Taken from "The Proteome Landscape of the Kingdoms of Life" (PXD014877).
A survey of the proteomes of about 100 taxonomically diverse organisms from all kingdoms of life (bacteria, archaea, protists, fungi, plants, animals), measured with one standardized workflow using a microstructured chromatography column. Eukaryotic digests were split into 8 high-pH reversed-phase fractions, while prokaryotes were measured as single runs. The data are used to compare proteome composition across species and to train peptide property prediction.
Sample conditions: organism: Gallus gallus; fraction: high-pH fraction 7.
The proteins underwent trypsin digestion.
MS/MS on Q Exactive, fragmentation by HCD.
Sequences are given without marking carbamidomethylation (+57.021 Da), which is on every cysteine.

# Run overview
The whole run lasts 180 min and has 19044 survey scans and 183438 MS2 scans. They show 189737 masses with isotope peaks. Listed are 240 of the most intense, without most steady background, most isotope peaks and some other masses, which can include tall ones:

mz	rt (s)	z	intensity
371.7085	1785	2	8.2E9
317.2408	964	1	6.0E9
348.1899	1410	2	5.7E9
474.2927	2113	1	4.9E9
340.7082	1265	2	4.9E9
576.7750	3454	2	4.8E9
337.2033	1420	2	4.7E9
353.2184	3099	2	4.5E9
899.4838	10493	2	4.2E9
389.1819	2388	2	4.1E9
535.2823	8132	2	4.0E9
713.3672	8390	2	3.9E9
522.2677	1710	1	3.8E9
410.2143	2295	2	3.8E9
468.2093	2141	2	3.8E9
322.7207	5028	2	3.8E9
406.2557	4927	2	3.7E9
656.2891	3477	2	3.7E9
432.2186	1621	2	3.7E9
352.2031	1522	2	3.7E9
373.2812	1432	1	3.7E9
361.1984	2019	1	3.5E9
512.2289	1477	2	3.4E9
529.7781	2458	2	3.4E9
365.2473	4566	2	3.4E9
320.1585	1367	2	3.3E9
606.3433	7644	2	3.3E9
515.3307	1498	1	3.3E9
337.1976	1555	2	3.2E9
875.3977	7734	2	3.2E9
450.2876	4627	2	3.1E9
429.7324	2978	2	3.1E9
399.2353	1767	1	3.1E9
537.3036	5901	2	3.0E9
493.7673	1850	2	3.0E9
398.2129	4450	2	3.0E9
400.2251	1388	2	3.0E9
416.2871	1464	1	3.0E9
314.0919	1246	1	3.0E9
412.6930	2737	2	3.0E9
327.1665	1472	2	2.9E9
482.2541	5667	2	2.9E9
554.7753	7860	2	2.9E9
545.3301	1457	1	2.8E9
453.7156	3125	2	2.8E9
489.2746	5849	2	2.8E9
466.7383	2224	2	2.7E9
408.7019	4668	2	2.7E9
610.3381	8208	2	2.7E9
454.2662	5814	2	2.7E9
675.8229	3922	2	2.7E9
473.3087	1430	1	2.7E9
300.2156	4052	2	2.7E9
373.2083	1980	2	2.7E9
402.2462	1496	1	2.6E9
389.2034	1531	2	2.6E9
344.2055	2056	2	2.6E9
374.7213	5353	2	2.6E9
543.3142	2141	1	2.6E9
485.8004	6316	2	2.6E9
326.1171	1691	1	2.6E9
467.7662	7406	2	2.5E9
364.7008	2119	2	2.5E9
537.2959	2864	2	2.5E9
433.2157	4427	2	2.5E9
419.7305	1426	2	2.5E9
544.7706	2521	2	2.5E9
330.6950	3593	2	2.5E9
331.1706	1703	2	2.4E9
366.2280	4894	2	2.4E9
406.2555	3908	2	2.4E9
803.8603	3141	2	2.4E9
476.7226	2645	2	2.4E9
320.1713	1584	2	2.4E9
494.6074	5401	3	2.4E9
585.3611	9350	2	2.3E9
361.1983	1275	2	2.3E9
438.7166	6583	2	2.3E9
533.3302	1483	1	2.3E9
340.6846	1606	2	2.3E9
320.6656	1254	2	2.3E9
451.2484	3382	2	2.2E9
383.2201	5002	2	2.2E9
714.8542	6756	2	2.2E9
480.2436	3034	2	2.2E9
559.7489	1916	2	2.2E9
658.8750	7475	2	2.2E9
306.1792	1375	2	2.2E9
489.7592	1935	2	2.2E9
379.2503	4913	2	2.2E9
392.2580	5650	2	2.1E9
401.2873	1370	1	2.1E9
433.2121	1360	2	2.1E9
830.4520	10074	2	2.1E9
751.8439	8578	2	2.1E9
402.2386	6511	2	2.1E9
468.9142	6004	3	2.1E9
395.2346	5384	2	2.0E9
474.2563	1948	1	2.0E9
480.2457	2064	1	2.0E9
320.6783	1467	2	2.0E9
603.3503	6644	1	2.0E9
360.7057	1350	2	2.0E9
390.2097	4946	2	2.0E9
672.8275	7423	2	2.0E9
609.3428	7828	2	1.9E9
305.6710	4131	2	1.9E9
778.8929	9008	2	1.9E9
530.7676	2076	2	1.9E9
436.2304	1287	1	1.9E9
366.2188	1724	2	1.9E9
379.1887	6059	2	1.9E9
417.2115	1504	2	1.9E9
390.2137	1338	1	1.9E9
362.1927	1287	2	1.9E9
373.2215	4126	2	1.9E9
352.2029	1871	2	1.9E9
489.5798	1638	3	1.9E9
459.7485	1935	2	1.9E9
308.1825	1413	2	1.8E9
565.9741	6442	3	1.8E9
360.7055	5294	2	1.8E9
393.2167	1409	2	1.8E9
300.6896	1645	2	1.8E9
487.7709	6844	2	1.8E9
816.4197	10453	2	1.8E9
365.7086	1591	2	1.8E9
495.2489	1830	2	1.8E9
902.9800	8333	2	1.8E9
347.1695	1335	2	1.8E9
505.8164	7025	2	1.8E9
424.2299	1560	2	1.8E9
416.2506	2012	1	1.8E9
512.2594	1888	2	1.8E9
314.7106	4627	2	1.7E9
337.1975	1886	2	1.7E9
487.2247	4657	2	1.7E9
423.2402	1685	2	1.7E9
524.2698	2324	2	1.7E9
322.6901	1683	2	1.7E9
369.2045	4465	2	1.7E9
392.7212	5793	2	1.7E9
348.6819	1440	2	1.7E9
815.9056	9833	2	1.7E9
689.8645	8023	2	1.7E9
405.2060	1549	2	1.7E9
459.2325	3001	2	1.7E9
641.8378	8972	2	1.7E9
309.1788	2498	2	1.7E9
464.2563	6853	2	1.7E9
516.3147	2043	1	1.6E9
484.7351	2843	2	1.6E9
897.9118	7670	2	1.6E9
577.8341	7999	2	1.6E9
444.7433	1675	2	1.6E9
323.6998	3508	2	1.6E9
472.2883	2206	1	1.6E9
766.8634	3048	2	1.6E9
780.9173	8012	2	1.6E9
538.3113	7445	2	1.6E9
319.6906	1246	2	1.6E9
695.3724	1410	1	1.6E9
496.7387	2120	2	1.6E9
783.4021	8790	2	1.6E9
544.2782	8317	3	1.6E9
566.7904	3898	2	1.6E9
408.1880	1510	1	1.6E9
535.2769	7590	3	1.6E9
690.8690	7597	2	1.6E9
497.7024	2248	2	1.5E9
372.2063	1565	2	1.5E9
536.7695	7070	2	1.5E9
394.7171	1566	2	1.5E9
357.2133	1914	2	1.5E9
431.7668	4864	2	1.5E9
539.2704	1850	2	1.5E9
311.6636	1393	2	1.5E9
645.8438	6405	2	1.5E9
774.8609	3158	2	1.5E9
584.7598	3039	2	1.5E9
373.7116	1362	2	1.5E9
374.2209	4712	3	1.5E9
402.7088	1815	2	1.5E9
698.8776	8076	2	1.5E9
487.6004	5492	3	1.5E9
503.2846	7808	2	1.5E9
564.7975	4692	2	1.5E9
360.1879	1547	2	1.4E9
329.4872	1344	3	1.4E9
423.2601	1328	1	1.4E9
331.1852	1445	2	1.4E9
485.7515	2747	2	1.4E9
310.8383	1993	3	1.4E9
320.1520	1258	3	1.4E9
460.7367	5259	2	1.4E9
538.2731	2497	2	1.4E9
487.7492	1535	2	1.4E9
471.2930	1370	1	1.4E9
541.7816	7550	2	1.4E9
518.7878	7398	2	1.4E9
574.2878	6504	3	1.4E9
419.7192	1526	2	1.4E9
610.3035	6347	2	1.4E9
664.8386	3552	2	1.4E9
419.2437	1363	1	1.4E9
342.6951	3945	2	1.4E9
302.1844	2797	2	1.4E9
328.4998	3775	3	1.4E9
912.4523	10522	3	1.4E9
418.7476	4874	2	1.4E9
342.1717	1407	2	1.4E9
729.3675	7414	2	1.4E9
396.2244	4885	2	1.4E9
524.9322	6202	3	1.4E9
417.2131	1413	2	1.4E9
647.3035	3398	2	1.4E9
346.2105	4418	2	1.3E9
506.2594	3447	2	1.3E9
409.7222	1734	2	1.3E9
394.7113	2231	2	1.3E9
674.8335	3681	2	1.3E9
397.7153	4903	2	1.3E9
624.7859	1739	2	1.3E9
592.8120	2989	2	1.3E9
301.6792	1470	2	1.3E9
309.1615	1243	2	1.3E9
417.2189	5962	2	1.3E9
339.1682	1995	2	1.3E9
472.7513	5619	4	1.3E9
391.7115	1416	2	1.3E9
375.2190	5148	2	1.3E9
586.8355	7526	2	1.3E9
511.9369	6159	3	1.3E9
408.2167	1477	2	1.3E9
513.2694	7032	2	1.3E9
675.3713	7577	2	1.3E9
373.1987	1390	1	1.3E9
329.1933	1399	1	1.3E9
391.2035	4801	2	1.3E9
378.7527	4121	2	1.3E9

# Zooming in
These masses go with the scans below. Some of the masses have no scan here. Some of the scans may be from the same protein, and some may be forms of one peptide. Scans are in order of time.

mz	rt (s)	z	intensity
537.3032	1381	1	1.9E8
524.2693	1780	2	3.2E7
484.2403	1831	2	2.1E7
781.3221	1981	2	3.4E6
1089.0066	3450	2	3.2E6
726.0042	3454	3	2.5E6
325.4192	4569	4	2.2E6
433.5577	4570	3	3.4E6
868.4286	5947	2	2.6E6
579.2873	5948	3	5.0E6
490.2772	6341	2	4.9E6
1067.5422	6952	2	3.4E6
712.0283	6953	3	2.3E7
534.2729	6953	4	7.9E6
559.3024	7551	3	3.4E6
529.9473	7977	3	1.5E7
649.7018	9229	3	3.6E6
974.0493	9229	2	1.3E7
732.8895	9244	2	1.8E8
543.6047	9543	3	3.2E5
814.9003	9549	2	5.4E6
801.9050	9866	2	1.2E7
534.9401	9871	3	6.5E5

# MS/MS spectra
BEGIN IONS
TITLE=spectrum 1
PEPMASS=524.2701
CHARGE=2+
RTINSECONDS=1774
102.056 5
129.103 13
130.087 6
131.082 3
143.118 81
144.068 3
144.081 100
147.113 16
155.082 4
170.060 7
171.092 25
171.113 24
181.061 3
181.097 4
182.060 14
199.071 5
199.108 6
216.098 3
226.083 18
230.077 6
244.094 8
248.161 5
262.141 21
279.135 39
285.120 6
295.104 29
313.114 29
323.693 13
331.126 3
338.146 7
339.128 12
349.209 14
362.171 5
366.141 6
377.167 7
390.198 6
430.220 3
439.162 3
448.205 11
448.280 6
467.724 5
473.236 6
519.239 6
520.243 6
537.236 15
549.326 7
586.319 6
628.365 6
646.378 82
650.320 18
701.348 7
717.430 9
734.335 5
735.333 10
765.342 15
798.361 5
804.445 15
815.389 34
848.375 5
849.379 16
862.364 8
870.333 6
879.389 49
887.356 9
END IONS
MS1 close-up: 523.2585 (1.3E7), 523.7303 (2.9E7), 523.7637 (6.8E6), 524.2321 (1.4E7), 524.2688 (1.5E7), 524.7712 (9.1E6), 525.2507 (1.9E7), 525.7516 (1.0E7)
ID: ENSAPTVTTK
Confidence: confident, 99%
Source protein: RAB6-interacting golgin (GORAB, A0A8V0YMR8)
Fragment ions: a1 at 102.056, y1-H2O at 129.103, y1-NH3 at 130.087, y1 at 147.113, a2 at 216.098, b2-H2O at 226.083, b2 at 244.094, y2 at 248.161, b3-H2O at 313.114, y6^2 at 323.693, b3 at 331.126, y3 at 349.209, y4 at 448.280, y5 at 549.326, y6-H2O at 628.365, y6 at 646.378, y8 at 804.445

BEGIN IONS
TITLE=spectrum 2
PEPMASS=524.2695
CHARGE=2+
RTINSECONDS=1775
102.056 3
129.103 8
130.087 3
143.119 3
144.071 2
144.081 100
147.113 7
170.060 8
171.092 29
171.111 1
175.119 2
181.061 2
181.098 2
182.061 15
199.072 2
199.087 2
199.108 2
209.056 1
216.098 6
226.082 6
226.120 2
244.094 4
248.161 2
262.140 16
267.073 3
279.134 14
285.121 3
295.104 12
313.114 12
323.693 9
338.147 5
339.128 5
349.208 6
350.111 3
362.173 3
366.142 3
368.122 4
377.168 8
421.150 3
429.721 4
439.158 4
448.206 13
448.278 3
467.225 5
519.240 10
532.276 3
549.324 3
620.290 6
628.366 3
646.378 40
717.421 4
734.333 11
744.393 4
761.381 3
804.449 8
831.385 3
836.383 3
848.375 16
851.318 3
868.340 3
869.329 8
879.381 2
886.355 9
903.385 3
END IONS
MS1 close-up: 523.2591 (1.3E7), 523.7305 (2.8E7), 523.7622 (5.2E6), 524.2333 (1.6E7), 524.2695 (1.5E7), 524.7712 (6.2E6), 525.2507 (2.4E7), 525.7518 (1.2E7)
The same precursor as scan 1 and at about the same time. The peaks in common include that scan's y1, y2, y3, y4, y5, y6, y6^2 and y8.
ID: ENSAPTVTTK
Confidence: confident, 99%
Source protein: RAB6-interacting golgin (GORAB, A0A8V0YMR8)
Fragment ions: a1 at 102.056, y1-H2O at 129.103, y1-NH3 at 130.087, y1 at 147.113, a2 at 216.098, b2-H2O at 226.082, b2 at 244.094, y2 at 248.161, b3-H2O at 313.114, y6^2 at 323.693, y3 at 349.208, y4 at 448.278, y5 at 549.324, y6-H2O at 628.366, y6 at 646.378, y7 at 717.421, y8 at 804.449

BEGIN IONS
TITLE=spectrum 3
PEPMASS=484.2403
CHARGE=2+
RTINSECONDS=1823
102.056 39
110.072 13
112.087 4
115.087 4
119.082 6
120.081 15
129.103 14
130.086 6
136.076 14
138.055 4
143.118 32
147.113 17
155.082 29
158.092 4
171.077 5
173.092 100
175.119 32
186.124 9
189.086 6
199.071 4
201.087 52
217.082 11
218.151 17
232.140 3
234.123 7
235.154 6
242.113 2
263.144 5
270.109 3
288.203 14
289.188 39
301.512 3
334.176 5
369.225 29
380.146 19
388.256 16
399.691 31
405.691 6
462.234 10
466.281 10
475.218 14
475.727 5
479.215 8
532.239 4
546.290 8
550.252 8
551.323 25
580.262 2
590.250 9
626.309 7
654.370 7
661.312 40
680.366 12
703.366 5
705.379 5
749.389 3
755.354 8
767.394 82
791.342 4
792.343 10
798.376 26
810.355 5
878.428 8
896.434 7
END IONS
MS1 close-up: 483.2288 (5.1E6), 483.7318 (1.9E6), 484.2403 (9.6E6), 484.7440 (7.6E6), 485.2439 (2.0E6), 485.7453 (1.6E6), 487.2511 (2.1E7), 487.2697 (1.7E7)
ID: AESEYVAAK
Confidence: confident, 99%
Source protein: RAB6-interacting golgin (GORAB, A0A8V0YMR8)
Fragment ions: imm. E at 102.056, y1-H2O at 129.103, y1-NH3 at 130.086, imm. Y at 136.076, y1 at 147.113, a2 at 173.092, internal ES-CO at 189.086, internal ES-H2O at 199.071, b2 at 201.087, internal ES at 217.082, y2 at 218.151, b3-H2O at 270.109, y3 at 289.188, internal YVA at 334.176, internal SEY at 380.146, y4 at 388.256, p-NH3^2 at 475.727, internal SEYV at 479.215, y5 at 551.323, y6 at 680.366, y7-H2O at 749.389, y7 at 767.394, y8-H2O at 878.428, y8 at 896.434

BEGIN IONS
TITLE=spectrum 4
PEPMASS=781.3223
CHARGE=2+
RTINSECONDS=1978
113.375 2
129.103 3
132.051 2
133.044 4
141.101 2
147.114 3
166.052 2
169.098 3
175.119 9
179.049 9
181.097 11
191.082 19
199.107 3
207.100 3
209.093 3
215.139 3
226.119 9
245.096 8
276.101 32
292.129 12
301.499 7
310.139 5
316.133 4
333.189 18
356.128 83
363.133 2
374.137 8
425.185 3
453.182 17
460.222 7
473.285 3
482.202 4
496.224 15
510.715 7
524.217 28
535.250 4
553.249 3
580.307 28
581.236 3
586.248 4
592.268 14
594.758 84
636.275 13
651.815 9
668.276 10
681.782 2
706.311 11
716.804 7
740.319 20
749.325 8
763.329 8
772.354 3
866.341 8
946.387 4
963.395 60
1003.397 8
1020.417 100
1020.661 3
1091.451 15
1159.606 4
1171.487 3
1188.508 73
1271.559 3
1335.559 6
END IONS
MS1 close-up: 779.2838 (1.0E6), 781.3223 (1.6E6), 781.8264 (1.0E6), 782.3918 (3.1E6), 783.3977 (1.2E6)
ID: EPM(ox)PAGPCNGSDSAR
Confidence: confident, 99%
Source protein: RAB6-interacting golgin (GORAB, A0A8V0YMR8)
Fragment ions: imm. C(cam) at 133.044, internal PA-CO at 141.101, internal PA at 169.098, y1 at 175.119, a2 at 199.107, b2-H2O at 209.093, internal PAG at 226.119, internal PM(ox) at 245.096, b3-CH4SO at 310.139, internal M(ox)PA at 316.133, y3 at 333.189, b3-H2O at 356.128, b3 at 374.137, b4-H2O at 453.182, y9^2 at 482.202, y10^2 at 510.715, b5-H2O at 524.217, y5 at 535.250, b6-H2O at 581.236, y12-NH3^2 at 586.248, y6 at 592.268, y12^2 at 594.758, y13-CH4SO^2 at 636.275, y13^2 at 668.276, y7 at 706.311, y14^2 at 716.804, p-CH4SO^2 at 749.325, y8 at 866.341, y9 at 963.395, y10-NH3 at 1003.397, y10 at 1020.417, y11 at 1091.451, y12-NH3 at 1171.487, y12 at 1188.508, y13 at 1335.559

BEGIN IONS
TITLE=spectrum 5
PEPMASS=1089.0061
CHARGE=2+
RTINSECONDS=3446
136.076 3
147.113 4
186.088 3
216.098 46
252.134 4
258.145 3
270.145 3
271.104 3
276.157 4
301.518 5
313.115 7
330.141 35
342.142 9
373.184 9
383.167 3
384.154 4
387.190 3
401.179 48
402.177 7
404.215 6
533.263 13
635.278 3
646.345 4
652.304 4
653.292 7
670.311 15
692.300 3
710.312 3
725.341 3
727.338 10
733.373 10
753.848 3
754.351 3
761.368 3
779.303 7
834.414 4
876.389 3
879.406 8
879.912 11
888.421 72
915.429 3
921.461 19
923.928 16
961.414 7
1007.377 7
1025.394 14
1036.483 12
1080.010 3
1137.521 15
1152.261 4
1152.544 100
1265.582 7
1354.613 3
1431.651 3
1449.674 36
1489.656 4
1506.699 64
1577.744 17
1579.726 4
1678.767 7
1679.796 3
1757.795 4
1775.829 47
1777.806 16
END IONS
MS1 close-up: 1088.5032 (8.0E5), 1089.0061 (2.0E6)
ID: SQNAPTAGPSQTDSTSLEQEK at M+1
Confidence: confident, 99%
Source protein: SET binding factor 1 (SBF1, A0A1D5PEM8)
Fragment ions: y1 at 147.113, internal NA at 186.088, b2 at 216.098, internal APT-H2O at 252.134, y2-H2O at 258.145, internal APT at 270.145, y2 at 276.157, b3-NH3 at 313.115, b3 at 330.141, a4 at 373.184, b4-H2O at 383.167, b4-NH3 at 384.154, y3-NH3 at 387.190, b4 at 401.179, y3 at 404.215, y4 at 533.263, y5 at 646.345, b7-H2O at 652.304, b7-NH3 at 653.292, b7 at 670.311, b8-NH3 at 710.312, y13^2 at 725.341, b8 at 727.338, y6 at 733.373, y14^2 at 753.848, y14^2 iso1 at 754.351, y7 at 834.414, y17-H2O^2 at 879.406, y17-NH3^2 at 879.912, y17^2 at 888.421, y18-NH3^2 at 915.429, y8 at 921.461, y18^2 at 923.928, y9 at 1036.483, p-NH3^2 at 1080.010, y10 at 1137.521, y11 at 1265.582, y13-H2O at 1431.651, y13 at 1449.674, y14-NH3 at 1489.656, y14 at 1506.699, y15 at 1577.744, y16 at 1678.767, y17-H2O at 1757.795, y17 at 1775.829

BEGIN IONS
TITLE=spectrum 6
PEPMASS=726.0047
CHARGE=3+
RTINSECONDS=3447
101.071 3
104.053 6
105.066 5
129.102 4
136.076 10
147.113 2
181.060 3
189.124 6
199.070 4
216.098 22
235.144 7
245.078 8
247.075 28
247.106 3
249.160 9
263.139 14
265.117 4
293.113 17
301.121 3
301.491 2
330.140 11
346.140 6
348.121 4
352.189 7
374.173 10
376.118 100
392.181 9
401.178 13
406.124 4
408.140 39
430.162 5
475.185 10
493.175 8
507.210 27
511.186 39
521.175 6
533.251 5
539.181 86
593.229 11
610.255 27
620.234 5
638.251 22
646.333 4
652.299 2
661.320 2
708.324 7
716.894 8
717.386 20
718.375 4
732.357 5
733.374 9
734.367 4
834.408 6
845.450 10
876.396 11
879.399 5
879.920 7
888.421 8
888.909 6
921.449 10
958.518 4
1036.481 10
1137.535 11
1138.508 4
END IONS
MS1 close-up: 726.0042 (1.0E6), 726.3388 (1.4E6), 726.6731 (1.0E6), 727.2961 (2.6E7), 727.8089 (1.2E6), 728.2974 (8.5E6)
ID: SQNAPTAGPSQTDSTSLEQEK
Confidence: confident, 99%
Source protein: SET binding factor 1 (SBF1, A0A1D5PEM8)
Fragment ions: imm. Q at 101.071, y1-H2O at 129.102, y1 at 147.113, b2-NH3 at 199.070, b2 at 216.098, b3 at 330.140, b4 at 401.178, y4 at 533.251, y5 at 646.333, b7-H2O at 652.299, y6 at 733.374, y7 at 834.408, y17-H2O^2 at 879.399, y17-NH3^2 at 879.920, y17^2 at 888.421, y8 at 921.449, y9 at 1036.481, y10 at 1137.535

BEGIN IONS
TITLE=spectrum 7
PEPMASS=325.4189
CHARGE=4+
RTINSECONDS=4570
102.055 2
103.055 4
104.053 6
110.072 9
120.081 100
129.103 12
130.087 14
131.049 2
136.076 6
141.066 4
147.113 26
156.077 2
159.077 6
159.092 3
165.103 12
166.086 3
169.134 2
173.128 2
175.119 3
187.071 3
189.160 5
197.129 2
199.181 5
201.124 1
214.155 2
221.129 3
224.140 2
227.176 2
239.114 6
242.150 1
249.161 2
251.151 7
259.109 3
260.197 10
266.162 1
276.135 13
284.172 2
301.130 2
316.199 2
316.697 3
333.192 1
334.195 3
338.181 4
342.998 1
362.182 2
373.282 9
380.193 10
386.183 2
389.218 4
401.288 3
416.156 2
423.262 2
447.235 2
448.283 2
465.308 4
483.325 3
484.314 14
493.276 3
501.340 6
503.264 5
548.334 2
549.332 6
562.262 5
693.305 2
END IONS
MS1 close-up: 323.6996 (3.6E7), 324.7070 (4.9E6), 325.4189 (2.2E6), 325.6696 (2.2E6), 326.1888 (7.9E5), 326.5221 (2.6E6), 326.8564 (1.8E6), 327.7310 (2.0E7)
ID: LHELLMDYHK
Confidence: confident, 99%
Source protein: Phospholipid-transporting ATPase (ATP11C, A0A8V0YUZ4)
Fragment ions: imm. E at 102.055, imm. M at 104.053, imm. H at 110.072, y1-H2O at 129.103, y1-NH3 at 130.087, imm. Y at 136.076, y1 at 147.113, b2 at 251.151, y2-H2O at 266.162, y2 at 284.172, b3-H2O at 362.182, b3 at 380.193, internal DYH at 416.156, y3 at 447.235, b4 at 493.276, y4 at 562.262, y5 at 693.305

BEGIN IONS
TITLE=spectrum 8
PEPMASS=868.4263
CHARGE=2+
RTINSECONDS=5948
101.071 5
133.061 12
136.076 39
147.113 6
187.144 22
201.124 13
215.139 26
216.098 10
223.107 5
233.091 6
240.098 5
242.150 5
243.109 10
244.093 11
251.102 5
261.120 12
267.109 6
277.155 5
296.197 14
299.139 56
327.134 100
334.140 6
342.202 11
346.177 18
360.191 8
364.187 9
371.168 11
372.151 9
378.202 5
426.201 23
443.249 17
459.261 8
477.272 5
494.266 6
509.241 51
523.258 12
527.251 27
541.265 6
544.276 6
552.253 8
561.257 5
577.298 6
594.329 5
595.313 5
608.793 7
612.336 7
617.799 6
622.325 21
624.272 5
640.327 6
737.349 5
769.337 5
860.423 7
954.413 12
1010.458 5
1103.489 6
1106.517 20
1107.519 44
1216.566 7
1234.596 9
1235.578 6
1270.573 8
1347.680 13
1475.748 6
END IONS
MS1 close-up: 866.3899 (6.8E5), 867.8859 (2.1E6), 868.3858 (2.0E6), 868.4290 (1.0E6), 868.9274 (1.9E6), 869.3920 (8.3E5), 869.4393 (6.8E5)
ID: EHLTEHLCTIIQQN
Confidence: probable, 90%
Source protein: RAB6-interacting golgin (GORAB, A0A8V0YMR8)
Fragment ions: imm. Q at 101.071, y1 at 133.061, y2-H2O at 243.109, y2-NH3 at 244.093, y2 at 261.120, b2 at 267.109, y3-H2O at 371.168, y3-NH3 at 372.151, b9-H2O^2 at 552.253, b9^2 at 561.257, b10-H2O^2 at 608.793, b10^2 at 617.799, b7 at 860.423, b9-H2O at 1103.489, b10-H2O at 1216.566, b10 at 1234.596, b11 at 1347.680, b12 at 1475.748

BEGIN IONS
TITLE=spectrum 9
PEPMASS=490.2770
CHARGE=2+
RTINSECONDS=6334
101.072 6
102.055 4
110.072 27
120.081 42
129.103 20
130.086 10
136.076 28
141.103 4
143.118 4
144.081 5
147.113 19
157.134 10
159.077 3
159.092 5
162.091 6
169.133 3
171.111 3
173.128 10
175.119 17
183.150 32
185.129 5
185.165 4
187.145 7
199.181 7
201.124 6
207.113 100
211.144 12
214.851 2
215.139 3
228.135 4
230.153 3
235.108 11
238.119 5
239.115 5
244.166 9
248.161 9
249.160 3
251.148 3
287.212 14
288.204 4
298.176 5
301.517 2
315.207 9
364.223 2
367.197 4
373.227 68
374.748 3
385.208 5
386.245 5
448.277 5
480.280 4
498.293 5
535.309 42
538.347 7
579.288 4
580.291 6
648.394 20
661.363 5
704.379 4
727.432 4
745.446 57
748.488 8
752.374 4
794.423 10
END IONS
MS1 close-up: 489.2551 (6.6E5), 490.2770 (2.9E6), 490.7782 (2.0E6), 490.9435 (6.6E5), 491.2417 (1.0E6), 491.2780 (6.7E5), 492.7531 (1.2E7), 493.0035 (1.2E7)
ID: SFPISSLTK
Confidence: probable, 95%
Source protein: SET binding factor 1 (SBF1, A0A1D5PEM8)
Fragment ions: imm. F at 120.081, y1-H2O at 129.103, y1-NH3 at 130.086, y1 at 147.113, internal IS-CO at 173.128, internal PI-CO at 183.150, internal LT-CO at 187.145, internal IS at 201.124, a2 at 207.113, internal PI at 211.144, internal LT at 215.139, y2-H2O at 230.153, b2 at 235.108, y2 at 248.161, internal PIS at 298.176, y7-H2O^2 at 364.223, y7^2 at 373.227, internal PISS at 385.208, y4 at 448.277, internal PISSL at 498.293, y5 at 535.309, y6 at 648.394, y7-H2O at 727.432, y7 at 745.446

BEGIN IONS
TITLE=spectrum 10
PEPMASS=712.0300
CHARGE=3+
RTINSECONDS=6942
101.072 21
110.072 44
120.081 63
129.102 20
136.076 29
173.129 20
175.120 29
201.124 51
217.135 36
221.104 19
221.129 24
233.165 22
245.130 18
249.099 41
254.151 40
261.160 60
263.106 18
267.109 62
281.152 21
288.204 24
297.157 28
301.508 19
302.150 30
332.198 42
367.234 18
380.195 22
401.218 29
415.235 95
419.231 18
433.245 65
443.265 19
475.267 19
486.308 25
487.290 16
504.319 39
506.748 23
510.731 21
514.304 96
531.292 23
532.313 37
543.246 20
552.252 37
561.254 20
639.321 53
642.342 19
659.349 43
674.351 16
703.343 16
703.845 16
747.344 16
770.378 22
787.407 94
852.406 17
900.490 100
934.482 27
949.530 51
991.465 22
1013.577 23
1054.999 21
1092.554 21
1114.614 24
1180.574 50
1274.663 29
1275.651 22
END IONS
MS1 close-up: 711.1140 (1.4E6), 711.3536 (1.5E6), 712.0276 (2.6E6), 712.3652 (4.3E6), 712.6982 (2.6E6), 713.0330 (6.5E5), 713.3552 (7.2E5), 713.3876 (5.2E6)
Compared with scan 8, this peptide measures about 398.23 Da heavier. The peaks in common include scan 8's b2 and b9^2. Shifted by that mass: scan 8's y1 to 531.292 (y4 here), y2 to 659.349 (y5 here).
ID: EHLTEHLCTIIQQNELR
Confidence: confident, 99%
Source protein: RAB6-interacting golgin (GORAB, A0A8V0YMR8)
Fragment ions: imm. Q at 101.072, imm. H at 110.072, y1 at 175.120, b2-H2O at 249.099, b2 at 267.109, y2 at 288.204, b3 at 380.195, b8^2 at 510.731, y4 at 531.292, b9-H2O^2 at 552.252, b9^2 at 561.254, y5 at 659.349, b11^2 at 674.351, b6 at 747.344, y6-NH3 at 770.378, y6 at 787.407, y7 at 900.490, y15^2 at 934.482, y8 at 1013.577, y9 at 1114.614, y10 at 1274.663

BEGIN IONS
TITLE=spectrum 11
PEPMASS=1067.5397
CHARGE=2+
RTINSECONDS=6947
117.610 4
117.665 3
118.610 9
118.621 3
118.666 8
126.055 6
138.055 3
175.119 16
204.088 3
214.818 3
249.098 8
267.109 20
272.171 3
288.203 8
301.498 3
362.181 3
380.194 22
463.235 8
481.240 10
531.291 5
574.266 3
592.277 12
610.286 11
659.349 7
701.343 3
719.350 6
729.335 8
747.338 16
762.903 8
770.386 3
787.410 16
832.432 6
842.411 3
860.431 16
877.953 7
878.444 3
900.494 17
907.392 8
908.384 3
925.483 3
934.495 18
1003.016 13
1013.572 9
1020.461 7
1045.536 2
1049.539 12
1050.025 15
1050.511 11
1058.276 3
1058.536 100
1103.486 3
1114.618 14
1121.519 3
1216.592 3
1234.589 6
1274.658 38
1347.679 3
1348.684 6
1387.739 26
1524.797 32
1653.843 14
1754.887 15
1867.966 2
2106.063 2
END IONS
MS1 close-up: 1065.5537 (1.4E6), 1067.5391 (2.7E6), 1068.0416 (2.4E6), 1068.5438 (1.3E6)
The same neutral mass as scan 10, in a different charge state and at about the same time. The peaks in common include that scan's y4, y5, y6, y7, y8, y9, y10 and y15^2.
ID: EHLTEHLCTIIQQNELR
Confidence: confident, 99%
Source protein: RAB6-interacting golgin (GORAB, A0A8V0YMR8)
Fragment ions: y1 at 175.119, b2-H2O at 249.098, b2 at 267.109, y2 at 288.203, b3-H2O at 362.181, b3 at 380.194, b4-H2O at 463.235, b4 at 481.240, y4 at 531.291, b5-H2O at 592.277, b5 at 610.286, y5 at 659.349, a6 at 719.350, b6-H2O at 729.335, b6 at 747.338, y12^2 at 762.903, y6-NH3 at 770.386, y6 at 787.410, a7 at 832.432, b7-H2O at 842.411, b7 at 860.431, y14^2 at 877.953, y7 at 900.494, y15-H2O^2 at 925.483, y15^2 at 934.495, y16^2 at 1003.016, y8 at 1013.572, b8 at 1020.461, p-H2O^2 at 1058.536, b9-H2O at 1103.486, y9 at 1114.618, b9 at 1121.519, b10-H2O at 1216.592, b10 at 1234.589, y10 at 1274.658, b11 at 1347.679, y11 at 1387.739, y12 at 1524.797, y13 at 1653.843, y14 at 1754.887, y15 at 1867.966

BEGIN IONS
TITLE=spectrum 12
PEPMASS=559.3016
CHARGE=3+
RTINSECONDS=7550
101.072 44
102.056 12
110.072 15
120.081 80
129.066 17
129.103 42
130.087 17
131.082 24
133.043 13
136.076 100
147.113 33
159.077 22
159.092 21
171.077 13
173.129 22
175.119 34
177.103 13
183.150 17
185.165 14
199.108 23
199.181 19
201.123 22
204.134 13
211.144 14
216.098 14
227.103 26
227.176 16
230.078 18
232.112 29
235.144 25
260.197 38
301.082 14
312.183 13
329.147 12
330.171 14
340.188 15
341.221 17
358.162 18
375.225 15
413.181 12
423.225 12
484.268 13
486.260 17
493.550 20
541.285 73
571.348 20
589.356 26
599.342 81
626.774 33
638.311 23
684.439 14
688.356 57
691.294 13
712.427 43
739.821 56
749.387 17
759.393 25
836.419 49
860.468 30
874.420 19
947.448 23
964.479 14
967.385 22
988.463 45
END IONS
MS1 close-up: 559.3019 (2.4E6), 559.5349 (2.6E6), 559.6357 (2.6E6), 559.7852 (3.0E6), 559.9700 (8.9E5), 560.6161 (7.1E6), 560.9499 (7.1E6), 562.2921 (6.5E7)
ID: KLDELIQSCTLDLK
Confidence: confident, 99%
Source protein: Transcription factor E2F3 (E2F3, O00716, Homo sapiens)
Fragment ions: imm. Q at 101.072, imm. E at 102.056, y1-H2O at 129.103, y1-NH3 at 130.087, imm. C(cam) at 133.043, y1 at 147.113, y2 at 260.197, b3-NH3 at 340.188, internal LDE at 358.162, y3 at 375.225, b4 at 486.260, y5-H2O at 571.348, y5 at 589.356, b5 at 599.342, b6 at 712.427, y6 at 749.387, y7 at 836.419, y8-NH3 at 947.448, y8 at 964.479

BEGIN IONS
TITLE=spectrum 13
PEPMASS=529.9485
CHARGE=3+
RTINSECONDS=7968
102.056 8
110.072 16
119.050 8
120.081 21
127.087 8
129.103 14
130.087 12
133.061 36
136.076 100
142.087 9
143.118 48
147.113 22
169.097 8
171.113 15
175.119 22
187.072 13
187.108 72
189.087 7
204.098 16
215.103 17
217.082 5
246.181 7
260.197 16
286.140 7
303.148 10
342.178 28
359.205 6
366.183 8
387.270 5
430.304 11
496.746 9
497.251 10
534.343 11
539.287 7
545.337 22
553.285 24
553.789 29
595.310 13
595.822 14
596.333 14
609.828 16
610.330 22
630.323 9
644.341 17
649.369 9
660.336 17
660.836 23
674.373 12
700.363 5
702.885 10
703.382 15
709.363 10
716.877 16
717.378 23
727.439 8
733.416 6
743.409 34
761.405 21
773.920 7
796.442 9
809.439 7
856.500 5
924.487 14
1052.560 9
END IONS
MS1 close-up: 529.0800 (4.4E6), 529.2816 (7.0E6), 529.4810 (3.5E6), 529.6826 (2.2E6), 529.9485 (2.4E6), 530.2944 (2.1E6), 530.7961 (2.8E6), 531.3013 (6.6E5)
ID: AVLDHQQFDFIVR
Confidence: confident, 99%
Source protein: SET binding factor 1 (SBF1, A0A1D5PEM8)
Fragment ions: imm. H at 110.072, imm. F at 120.081, a2 at 143.118, b2 at 171.113, y1 at 175.119, y3 at 387.270, y4 at 534.343, y9^2 at 595.310, y5 at 649.369, y11-H2O^2 at 700.363, y11^2 at 709.363, y6 at 796.442, y7 at 924.487, y8 at 1052.560

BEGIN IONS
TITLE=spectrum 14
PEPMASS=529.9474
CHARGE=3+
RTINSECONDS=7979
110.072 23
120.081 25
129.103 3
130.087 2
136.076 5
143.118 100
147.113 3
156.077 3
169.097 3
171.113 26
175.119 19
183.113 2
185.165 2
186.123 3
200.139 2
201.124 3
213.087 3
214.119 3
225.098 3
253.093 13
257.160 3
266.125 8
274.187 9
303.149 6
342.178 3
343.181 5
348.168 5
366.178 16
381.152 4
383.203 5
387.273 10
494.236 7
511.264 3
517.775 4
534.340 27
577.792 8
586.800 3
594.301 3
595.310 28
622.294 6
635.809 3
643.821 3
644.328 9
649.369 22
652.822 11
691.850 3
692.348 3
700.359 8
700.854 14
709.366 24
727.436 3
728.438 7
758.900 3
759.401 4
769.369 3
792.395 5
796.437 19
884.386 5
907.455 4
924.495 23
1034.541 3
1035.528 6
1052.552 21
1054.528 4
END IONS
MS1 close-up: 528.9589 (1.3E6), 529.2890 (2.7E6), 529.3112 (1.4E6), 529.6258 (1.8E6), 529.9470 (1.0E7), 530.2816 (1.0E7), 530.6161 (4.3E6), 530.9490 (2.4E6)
The same precursor as scan 13 and at about the same time. The peaks in common include that scan's y3, y4, y5, y6, y7, y8, y9^2 and y11^2.
ID: AVLDHQQFDFIVR
Confidence: confident, 99%
Source protein: SET binding factor 1 (SBF1, A0A1D5PEM8)
Fragment ions: imm. H at 110.072, imm. F at 120.081, a2 at 143.118, b2 at 171.113, y1 at 175.119, internal DH-CO at 225.098, internal DH at 253.093, y2-NH3 at 257.160, internal HQ at 266.125, y2 at 274.187, internal LDH at 366.178, internal DHQ at 381.152, y3 at 387.273, internal LDHQ at 494.236, y8-H2O^2 at 517.775, y4 at 534.340, y9-NH3^2 at 586.800, y9^2 at 595.310, y10-H2O^2 at 643.821, y5 at 649.369, y10^2 at 652.822, y11-H2O^2 at 700.359, y11-NH3^2 at 700.854, y11^2 at 709.366, y12^2 at 758.900, y12^2 iso1 at 759.401, b7 at 792.395, y6 at 796.437, y7 at 924.495, y8-H2O at 1034.541, y8-NH3 at 1035.528, y8 at 1052.552

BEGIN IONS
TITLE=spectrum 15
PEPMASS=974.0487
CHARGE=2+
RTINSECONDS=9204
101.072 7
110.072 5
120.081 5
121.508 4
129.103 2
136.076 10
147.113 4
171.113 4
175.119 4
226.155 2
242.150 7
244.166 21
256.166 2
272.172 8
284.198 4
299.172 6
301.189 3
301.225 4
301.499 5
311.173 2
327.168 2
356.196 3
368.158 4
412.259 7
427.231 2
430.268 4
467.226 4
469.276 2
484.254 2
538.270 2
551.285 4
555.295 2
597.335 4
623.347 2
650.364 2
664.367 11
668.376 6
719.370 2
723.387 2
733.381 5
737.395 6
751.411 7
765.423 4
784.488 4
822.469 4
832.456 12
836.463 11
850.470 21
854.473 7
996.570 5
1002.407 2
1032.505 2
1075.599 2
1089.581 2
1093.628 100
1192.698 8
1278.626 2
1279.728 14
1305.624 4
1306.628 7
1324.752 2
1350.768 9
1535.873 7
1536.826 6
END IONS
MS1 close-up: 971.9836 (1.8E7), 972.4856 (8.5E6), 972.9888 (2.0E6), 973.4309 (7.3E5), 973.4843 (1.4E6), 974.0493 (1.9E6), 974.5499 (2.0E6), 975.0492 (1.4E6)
ID: LGLQGGAASVPPDQLLSVPK
Confidence: confident, 99%
Source protein: RAB6-interacting golgin (GORAB, A0A8V0YMR8)
Fragment ions: imm. Q at 101.072, y1-H2O at 129.103, y1 at 147.113, b2 at 171.113, y2-H2O at 226.155, internal LQ at 242.150, y2 at 244.166, b3 at 284.198, internal GLQ at 299.172, internal GLQG at 356.196, b4 at 412.259, y4 at 430.268, b5 at 469.276, internal PPDQL at 551.285, b7 at 597.335, b8-H2O at 650.364, internal PPDQLL at 664.367, b8 at 668.376, b9-H2O at 737.395, y7 at 784.488, y17^2 at 832.456, b10-H2O at 836.463, b10 at 854.473, y9 at 996.570, y10 at 1093.628, y11 at 1192.698, y12 at 1279.728, y13 at 1350.768

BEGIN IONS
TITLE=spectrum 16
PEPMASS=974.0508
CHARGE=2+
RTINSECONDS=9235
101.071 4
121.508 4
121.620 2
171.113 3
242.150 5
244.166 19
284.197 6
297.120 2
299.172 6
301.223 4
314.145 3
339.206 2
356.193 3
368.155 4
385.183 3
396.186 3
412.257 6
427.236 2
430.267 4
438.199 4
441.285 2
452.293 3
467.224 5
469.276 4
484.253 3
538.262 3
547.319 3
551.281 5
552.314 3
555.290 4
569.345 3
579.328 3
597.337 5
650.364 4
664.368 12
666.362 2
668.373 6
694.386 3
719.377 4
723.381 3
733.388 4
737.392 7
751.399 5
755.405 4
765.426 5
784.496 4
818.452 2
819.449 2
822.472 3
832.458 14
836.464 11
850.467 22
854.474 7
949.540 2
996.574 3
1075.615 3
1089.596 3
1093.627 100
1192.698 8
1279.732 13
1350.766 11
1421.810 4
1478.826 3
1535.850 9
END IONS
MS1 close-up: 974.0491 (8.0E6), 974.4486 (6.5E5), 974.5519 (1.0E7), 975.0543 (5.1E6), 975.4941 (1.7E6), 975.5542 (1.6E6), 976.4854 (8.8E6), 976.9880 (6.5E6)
The same precursor as scan 15. The peaks in common include scan 15's y4, y7, y9, y10, y11, y12, y13 and y17^2.
ID: LGLQGGAASVPPDQLLSVPK
Confidence: confident, 99%
Source protein: RAB6-interacting golgin (GORAB, A0A8V0YMR8)
Fragment ions: imm. Q at 101.071, b2 at 171.113, internal LQ at 242.150, y2 at 244.166, b3 at 284.197, internal GLQ at 299.172, internal QGGA at 314.145, internal GLQG at 356.193, b4 at 412.257, y4 at 430.267, internal PPDQ at 438.199, a5 at 441.285, b5 at 469.276, y10^2 at 547.319, internal PPDQL at 551.281, a7 at 569.345, b7-H2O at 579.328, b7 at 597.337, b8-H2O at 650.364, internal PPDQLL at 664.368, b8 at 668.373, b9-H2O at 737.392, b9 at 755.405, y7 at 784.496, y17^2 at 832.458, b10-H2O at 836.464, b10 at 854.474, y9 at 996.574, y10-H2O at 1075.615, y10 at 1093.627, y11 at 1192.698, y12 at 1279.732, y13 at 1350.766, y14 at 1421.810, y15 at 1478.826, y16 at 1535.850

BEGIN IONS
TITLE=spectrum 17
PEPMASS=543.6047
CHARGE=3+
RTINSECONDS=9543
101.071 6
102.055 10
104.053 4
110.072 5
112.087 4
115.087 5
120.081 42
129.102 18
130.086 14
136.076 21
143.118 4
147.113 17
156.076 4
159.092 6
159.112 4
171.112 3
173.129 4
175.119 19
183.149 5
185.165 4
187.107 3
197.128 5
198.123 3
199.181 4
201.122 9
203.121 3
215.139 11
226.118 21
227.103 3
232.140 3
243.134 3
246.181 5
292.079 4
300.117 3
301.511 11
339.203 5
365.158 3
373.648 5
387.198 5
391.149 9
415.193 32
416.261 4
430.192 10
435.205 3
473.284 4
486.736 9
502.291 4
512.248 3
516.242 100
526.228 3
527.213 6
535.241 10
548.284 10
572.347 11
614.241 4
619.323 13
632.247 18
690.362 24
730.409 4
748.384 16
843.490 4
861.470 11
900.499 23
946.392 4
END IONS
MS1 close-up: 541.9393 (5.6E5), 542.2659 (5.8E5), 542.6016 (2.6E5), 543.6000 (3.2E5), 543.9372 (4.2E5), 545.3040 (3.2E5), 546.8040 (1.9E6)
ID: CMVPSGPPIAAIMER
Confidence: confident, 99%
Source protein: SET binding factor 1 (SBF1, A0A1D5PEM8)
Fragment ions: imm. E at 102.055, imm. M at 104.053, imm. R-NH3 at 112.087, y1 at 175.119, b2 at 292.079, b3 at 391.149, y3 at 435.205, y4 at 548.284, b6-H2O at 614.241, y5 at 619.323, b6 at 632.247, y6 at 690.362, y8 at 900.499

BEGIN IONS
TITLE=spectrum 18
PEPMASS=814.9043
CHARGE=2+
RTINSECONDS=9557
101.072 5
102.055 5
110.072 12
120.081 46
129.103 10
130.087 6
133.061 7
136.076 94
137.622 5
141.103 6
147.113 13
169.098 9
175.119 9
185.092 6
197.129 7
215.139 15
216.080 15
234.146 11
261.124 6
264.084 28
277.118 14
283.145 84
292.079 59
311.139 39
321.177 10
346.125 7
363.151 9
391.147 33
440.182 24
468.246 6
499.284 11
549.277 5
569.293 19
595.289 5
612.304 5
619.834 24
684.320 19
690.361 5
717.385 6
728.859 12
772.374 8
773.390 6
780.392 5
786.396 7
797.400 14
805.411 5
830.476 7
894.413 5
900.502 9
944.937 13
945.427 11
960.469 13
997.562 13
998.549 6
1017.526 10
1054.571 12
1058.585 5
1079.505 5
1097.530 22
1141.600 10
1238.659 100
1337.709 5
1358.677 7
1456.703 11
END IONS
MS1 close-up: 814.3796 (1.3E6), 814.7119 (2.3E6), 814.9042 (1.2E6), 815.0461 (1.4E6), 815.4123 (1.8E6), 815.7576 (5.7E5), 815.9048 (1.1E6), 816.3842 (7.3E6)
Same neutral mass as scan 17, at another charge and at about the same time. The peaks in common include that scan's b2, b3, y1, y6 and y8.
ID: CMVPSGPPIAAIMER
Confidence: confident, 99%
Source protein: SET binding factor 1 (SBF1, A0A1D5PEM8)
Fragment ions: imm. E at 102.055, y1 at 175.119, a2 at 264.084, b2 at 292.079, a3 at 363.151, b3 at 391.147, y9^2 at 499.284, y12^2 at 619.834, y6 at 690.361, y8 at 900.502, y9 at 997.562, y10 at 1054.571, y11 at 1141.600, y12 at 1238.659

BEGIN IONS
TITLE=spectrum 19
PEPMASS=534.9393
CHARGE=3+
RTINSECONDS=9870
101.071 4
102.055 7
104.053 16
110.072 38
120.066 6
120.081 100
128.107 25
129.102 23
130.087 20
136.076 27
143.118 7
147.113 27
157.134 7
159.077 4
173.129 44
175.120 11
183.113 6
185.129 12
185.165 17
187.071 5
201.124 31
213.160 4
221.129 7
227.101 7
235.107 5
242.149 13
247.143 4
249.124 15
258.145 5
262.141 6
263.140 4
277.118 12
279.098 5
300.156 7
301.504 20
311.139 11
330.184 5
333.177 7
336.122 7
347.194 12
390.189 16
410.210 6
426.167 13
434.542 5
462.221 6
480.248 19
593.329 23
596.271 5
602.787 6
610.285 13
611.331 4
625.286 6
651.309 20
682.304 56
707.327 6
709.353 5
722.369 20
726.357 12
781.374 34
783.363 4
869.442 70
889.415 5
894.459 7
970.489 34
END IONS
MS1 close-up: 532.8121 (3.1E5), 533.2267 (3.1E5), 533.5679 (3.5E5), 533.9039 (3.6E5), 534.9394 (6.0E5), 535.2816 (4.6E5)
ID: LADYFVLVGYDAEK
Confidence: confident, 99%
Source protein: SET binding factor 1 (SBF1, A0A1D5PEM8)
Fragment ions: imm. E at 102.055, imm. F at 120.081, y1-H2O at 129.102, y1-NH3 at 130.087, imm. Y at 136.076, y1 at 147.113, a2 at 157.134, b2 at 185.129, y2-H2O at 258.145, b3 at 300.156, internal GYD at 336.122, y3 at 347.194, internal YFV at 410.210, internal DYF at 426.167, y4 at 462.221, b5 at 610.285, y5 at 625.286, y6 at 682.304, b6 at 709.353, y7 at 781.374, y8 at 894.459
Probably co-isolated: VTFELFADK, 2+, precursor 535.28. Ions: b2 at 201.124, y2 at 262.141, y3 at 333.177, y4 at 480.248, y5 at 593.329, y6 at 722.369, y7 at 869.442, y8 at 970.489

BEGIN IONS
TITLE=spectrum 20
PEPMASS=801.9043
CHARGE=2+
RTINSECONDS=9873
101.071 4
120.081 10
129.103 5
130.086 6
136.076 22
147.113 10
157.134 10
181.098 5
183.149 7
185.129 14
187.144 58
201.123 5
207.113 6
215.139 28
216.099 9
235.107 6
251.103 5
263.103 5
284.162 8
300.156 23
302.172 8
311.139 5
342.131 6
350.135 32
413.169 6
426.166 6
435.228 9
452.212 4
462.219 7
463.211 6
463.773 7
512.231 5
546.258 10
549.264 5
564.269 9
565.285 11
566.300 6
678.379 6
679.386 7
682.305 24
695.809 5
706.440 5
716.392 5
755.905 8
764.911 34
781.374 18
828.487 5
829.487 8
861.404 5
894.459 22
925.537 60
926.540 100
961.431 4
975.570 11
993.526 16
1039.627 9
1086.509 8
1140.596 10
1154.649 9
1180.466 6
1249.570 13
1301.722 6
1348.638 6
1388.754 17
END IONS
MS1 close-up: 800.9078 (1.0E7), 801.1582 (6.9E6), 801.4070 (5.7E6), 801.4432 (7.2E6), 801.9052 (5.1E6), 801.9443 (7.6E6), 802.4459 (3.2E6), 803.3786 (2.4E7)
Same neutral mass as scan 19, in a different charge state and at about the same time. Shared peaks include that scan's b2, b3, y1, y4, y6, y7 and y8.
ID: LADYFVLVGYDAEK
Confidence: confident, 99%
Source protein: SET binding factor 1 (SBF1, A0A1D5PEM8)
Fragment ions: imm. F at 120.081, y1-H2O at 129.103, y1-NH3 at 130.086, imm. Y at 136.076, y1 at 147.113, a2 at 157.134, b2 at 185.129, b3 at 300.156, internal ADY at 350.135, internal DYF at 426.166, y4 at 462.219, y6 at 682.305, y7 at 781.374, y8 at 894.459, y9 at 993.526, y10 at 1140.596
Probably co-isolated: TISFDIPPQEILTK, 2+, precursor 801.44. Ions: b2 at 215.139, b3 at 302.172, b5 at 564.269, y7 at 828.487, y8 at 925.537

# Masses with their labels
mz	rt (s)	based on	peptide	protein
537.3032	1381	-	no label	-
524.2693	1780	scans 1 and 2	ENSAPTVTTK	GORAB
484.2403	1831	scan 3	AESEYVAAK	GORAB
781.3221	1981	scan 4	EPM(ox)PAGPCNGSDSAR	GORAB
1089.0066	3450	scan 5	SQNAPTAGPSQTDSTSLEQEK at M+1	SBF1
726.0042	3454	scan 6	SQNAPTAGPSQTDSTSLEQEK	SBF1
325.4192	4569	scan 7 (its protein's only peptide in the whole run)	LHELLMDYHK	ATP11C (rests on one peptide)
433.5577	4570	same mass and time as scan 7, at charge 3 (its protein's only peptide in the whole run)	LHELLMDYHK	ATP11C (rests on one peptide)
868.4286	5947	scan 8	EHLTEHLCTIIQQN	GORAB
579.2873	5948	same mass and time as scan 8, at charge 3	EHLTEHLCTIIQQN	GORAB
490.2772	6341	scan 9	SFPISSLTK	SBF1
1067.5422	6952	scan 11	EHLTEHLCTIIQQNELR	GORAB
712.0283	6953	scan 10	EHLTEHLCTIIQQNELR	GORAB
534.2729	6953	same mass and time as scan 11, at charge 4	EHLTEHLCTIIQQNELR	GORAB
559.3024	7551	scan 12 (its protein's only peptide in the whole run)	KLDELIQSCTLDLK	E2F3 (rests on one peptide)
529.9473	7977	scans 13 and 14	AVLDHQQFDFIVR	SBF1
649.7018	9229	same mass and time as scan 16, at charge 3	LGLQGGAASVPPDQLLSVPK	GORAB
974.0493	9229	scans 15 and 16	LGLQGGAASVPPDQLLSVPK	GORAB
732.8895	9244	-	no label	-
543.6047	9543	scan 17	CMVPSGPPIAAIMER	SBF1
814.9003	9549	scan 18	CMVPSGPPIAAIMER	SBF1
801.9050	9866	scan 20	LADYFVLVGYDAEK	SBF1
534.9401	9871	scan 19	LADYFVLVGYDAEK	SBF1

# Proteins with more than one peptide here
- Scans 1, 2, 3, 4, 8, 10, 11, 15 and 16: 6 peptides of RAB6-interacting golgin (GORAB, A0A8V0YMR8). These scans cover residues 55-74, 105-119, 227-235, 246-262 and 316-325 of its 377 residues.
- Scans 5, 6, 9, 13, 14, 17, 18, 19 and 20: 5 peptides of SET binding factor 1 (SBF1, A0A1D5PEM8). These scans cover residues 4-17, 527-541, 604-616, 942-950 and 1236-1256 of its 1939 residues.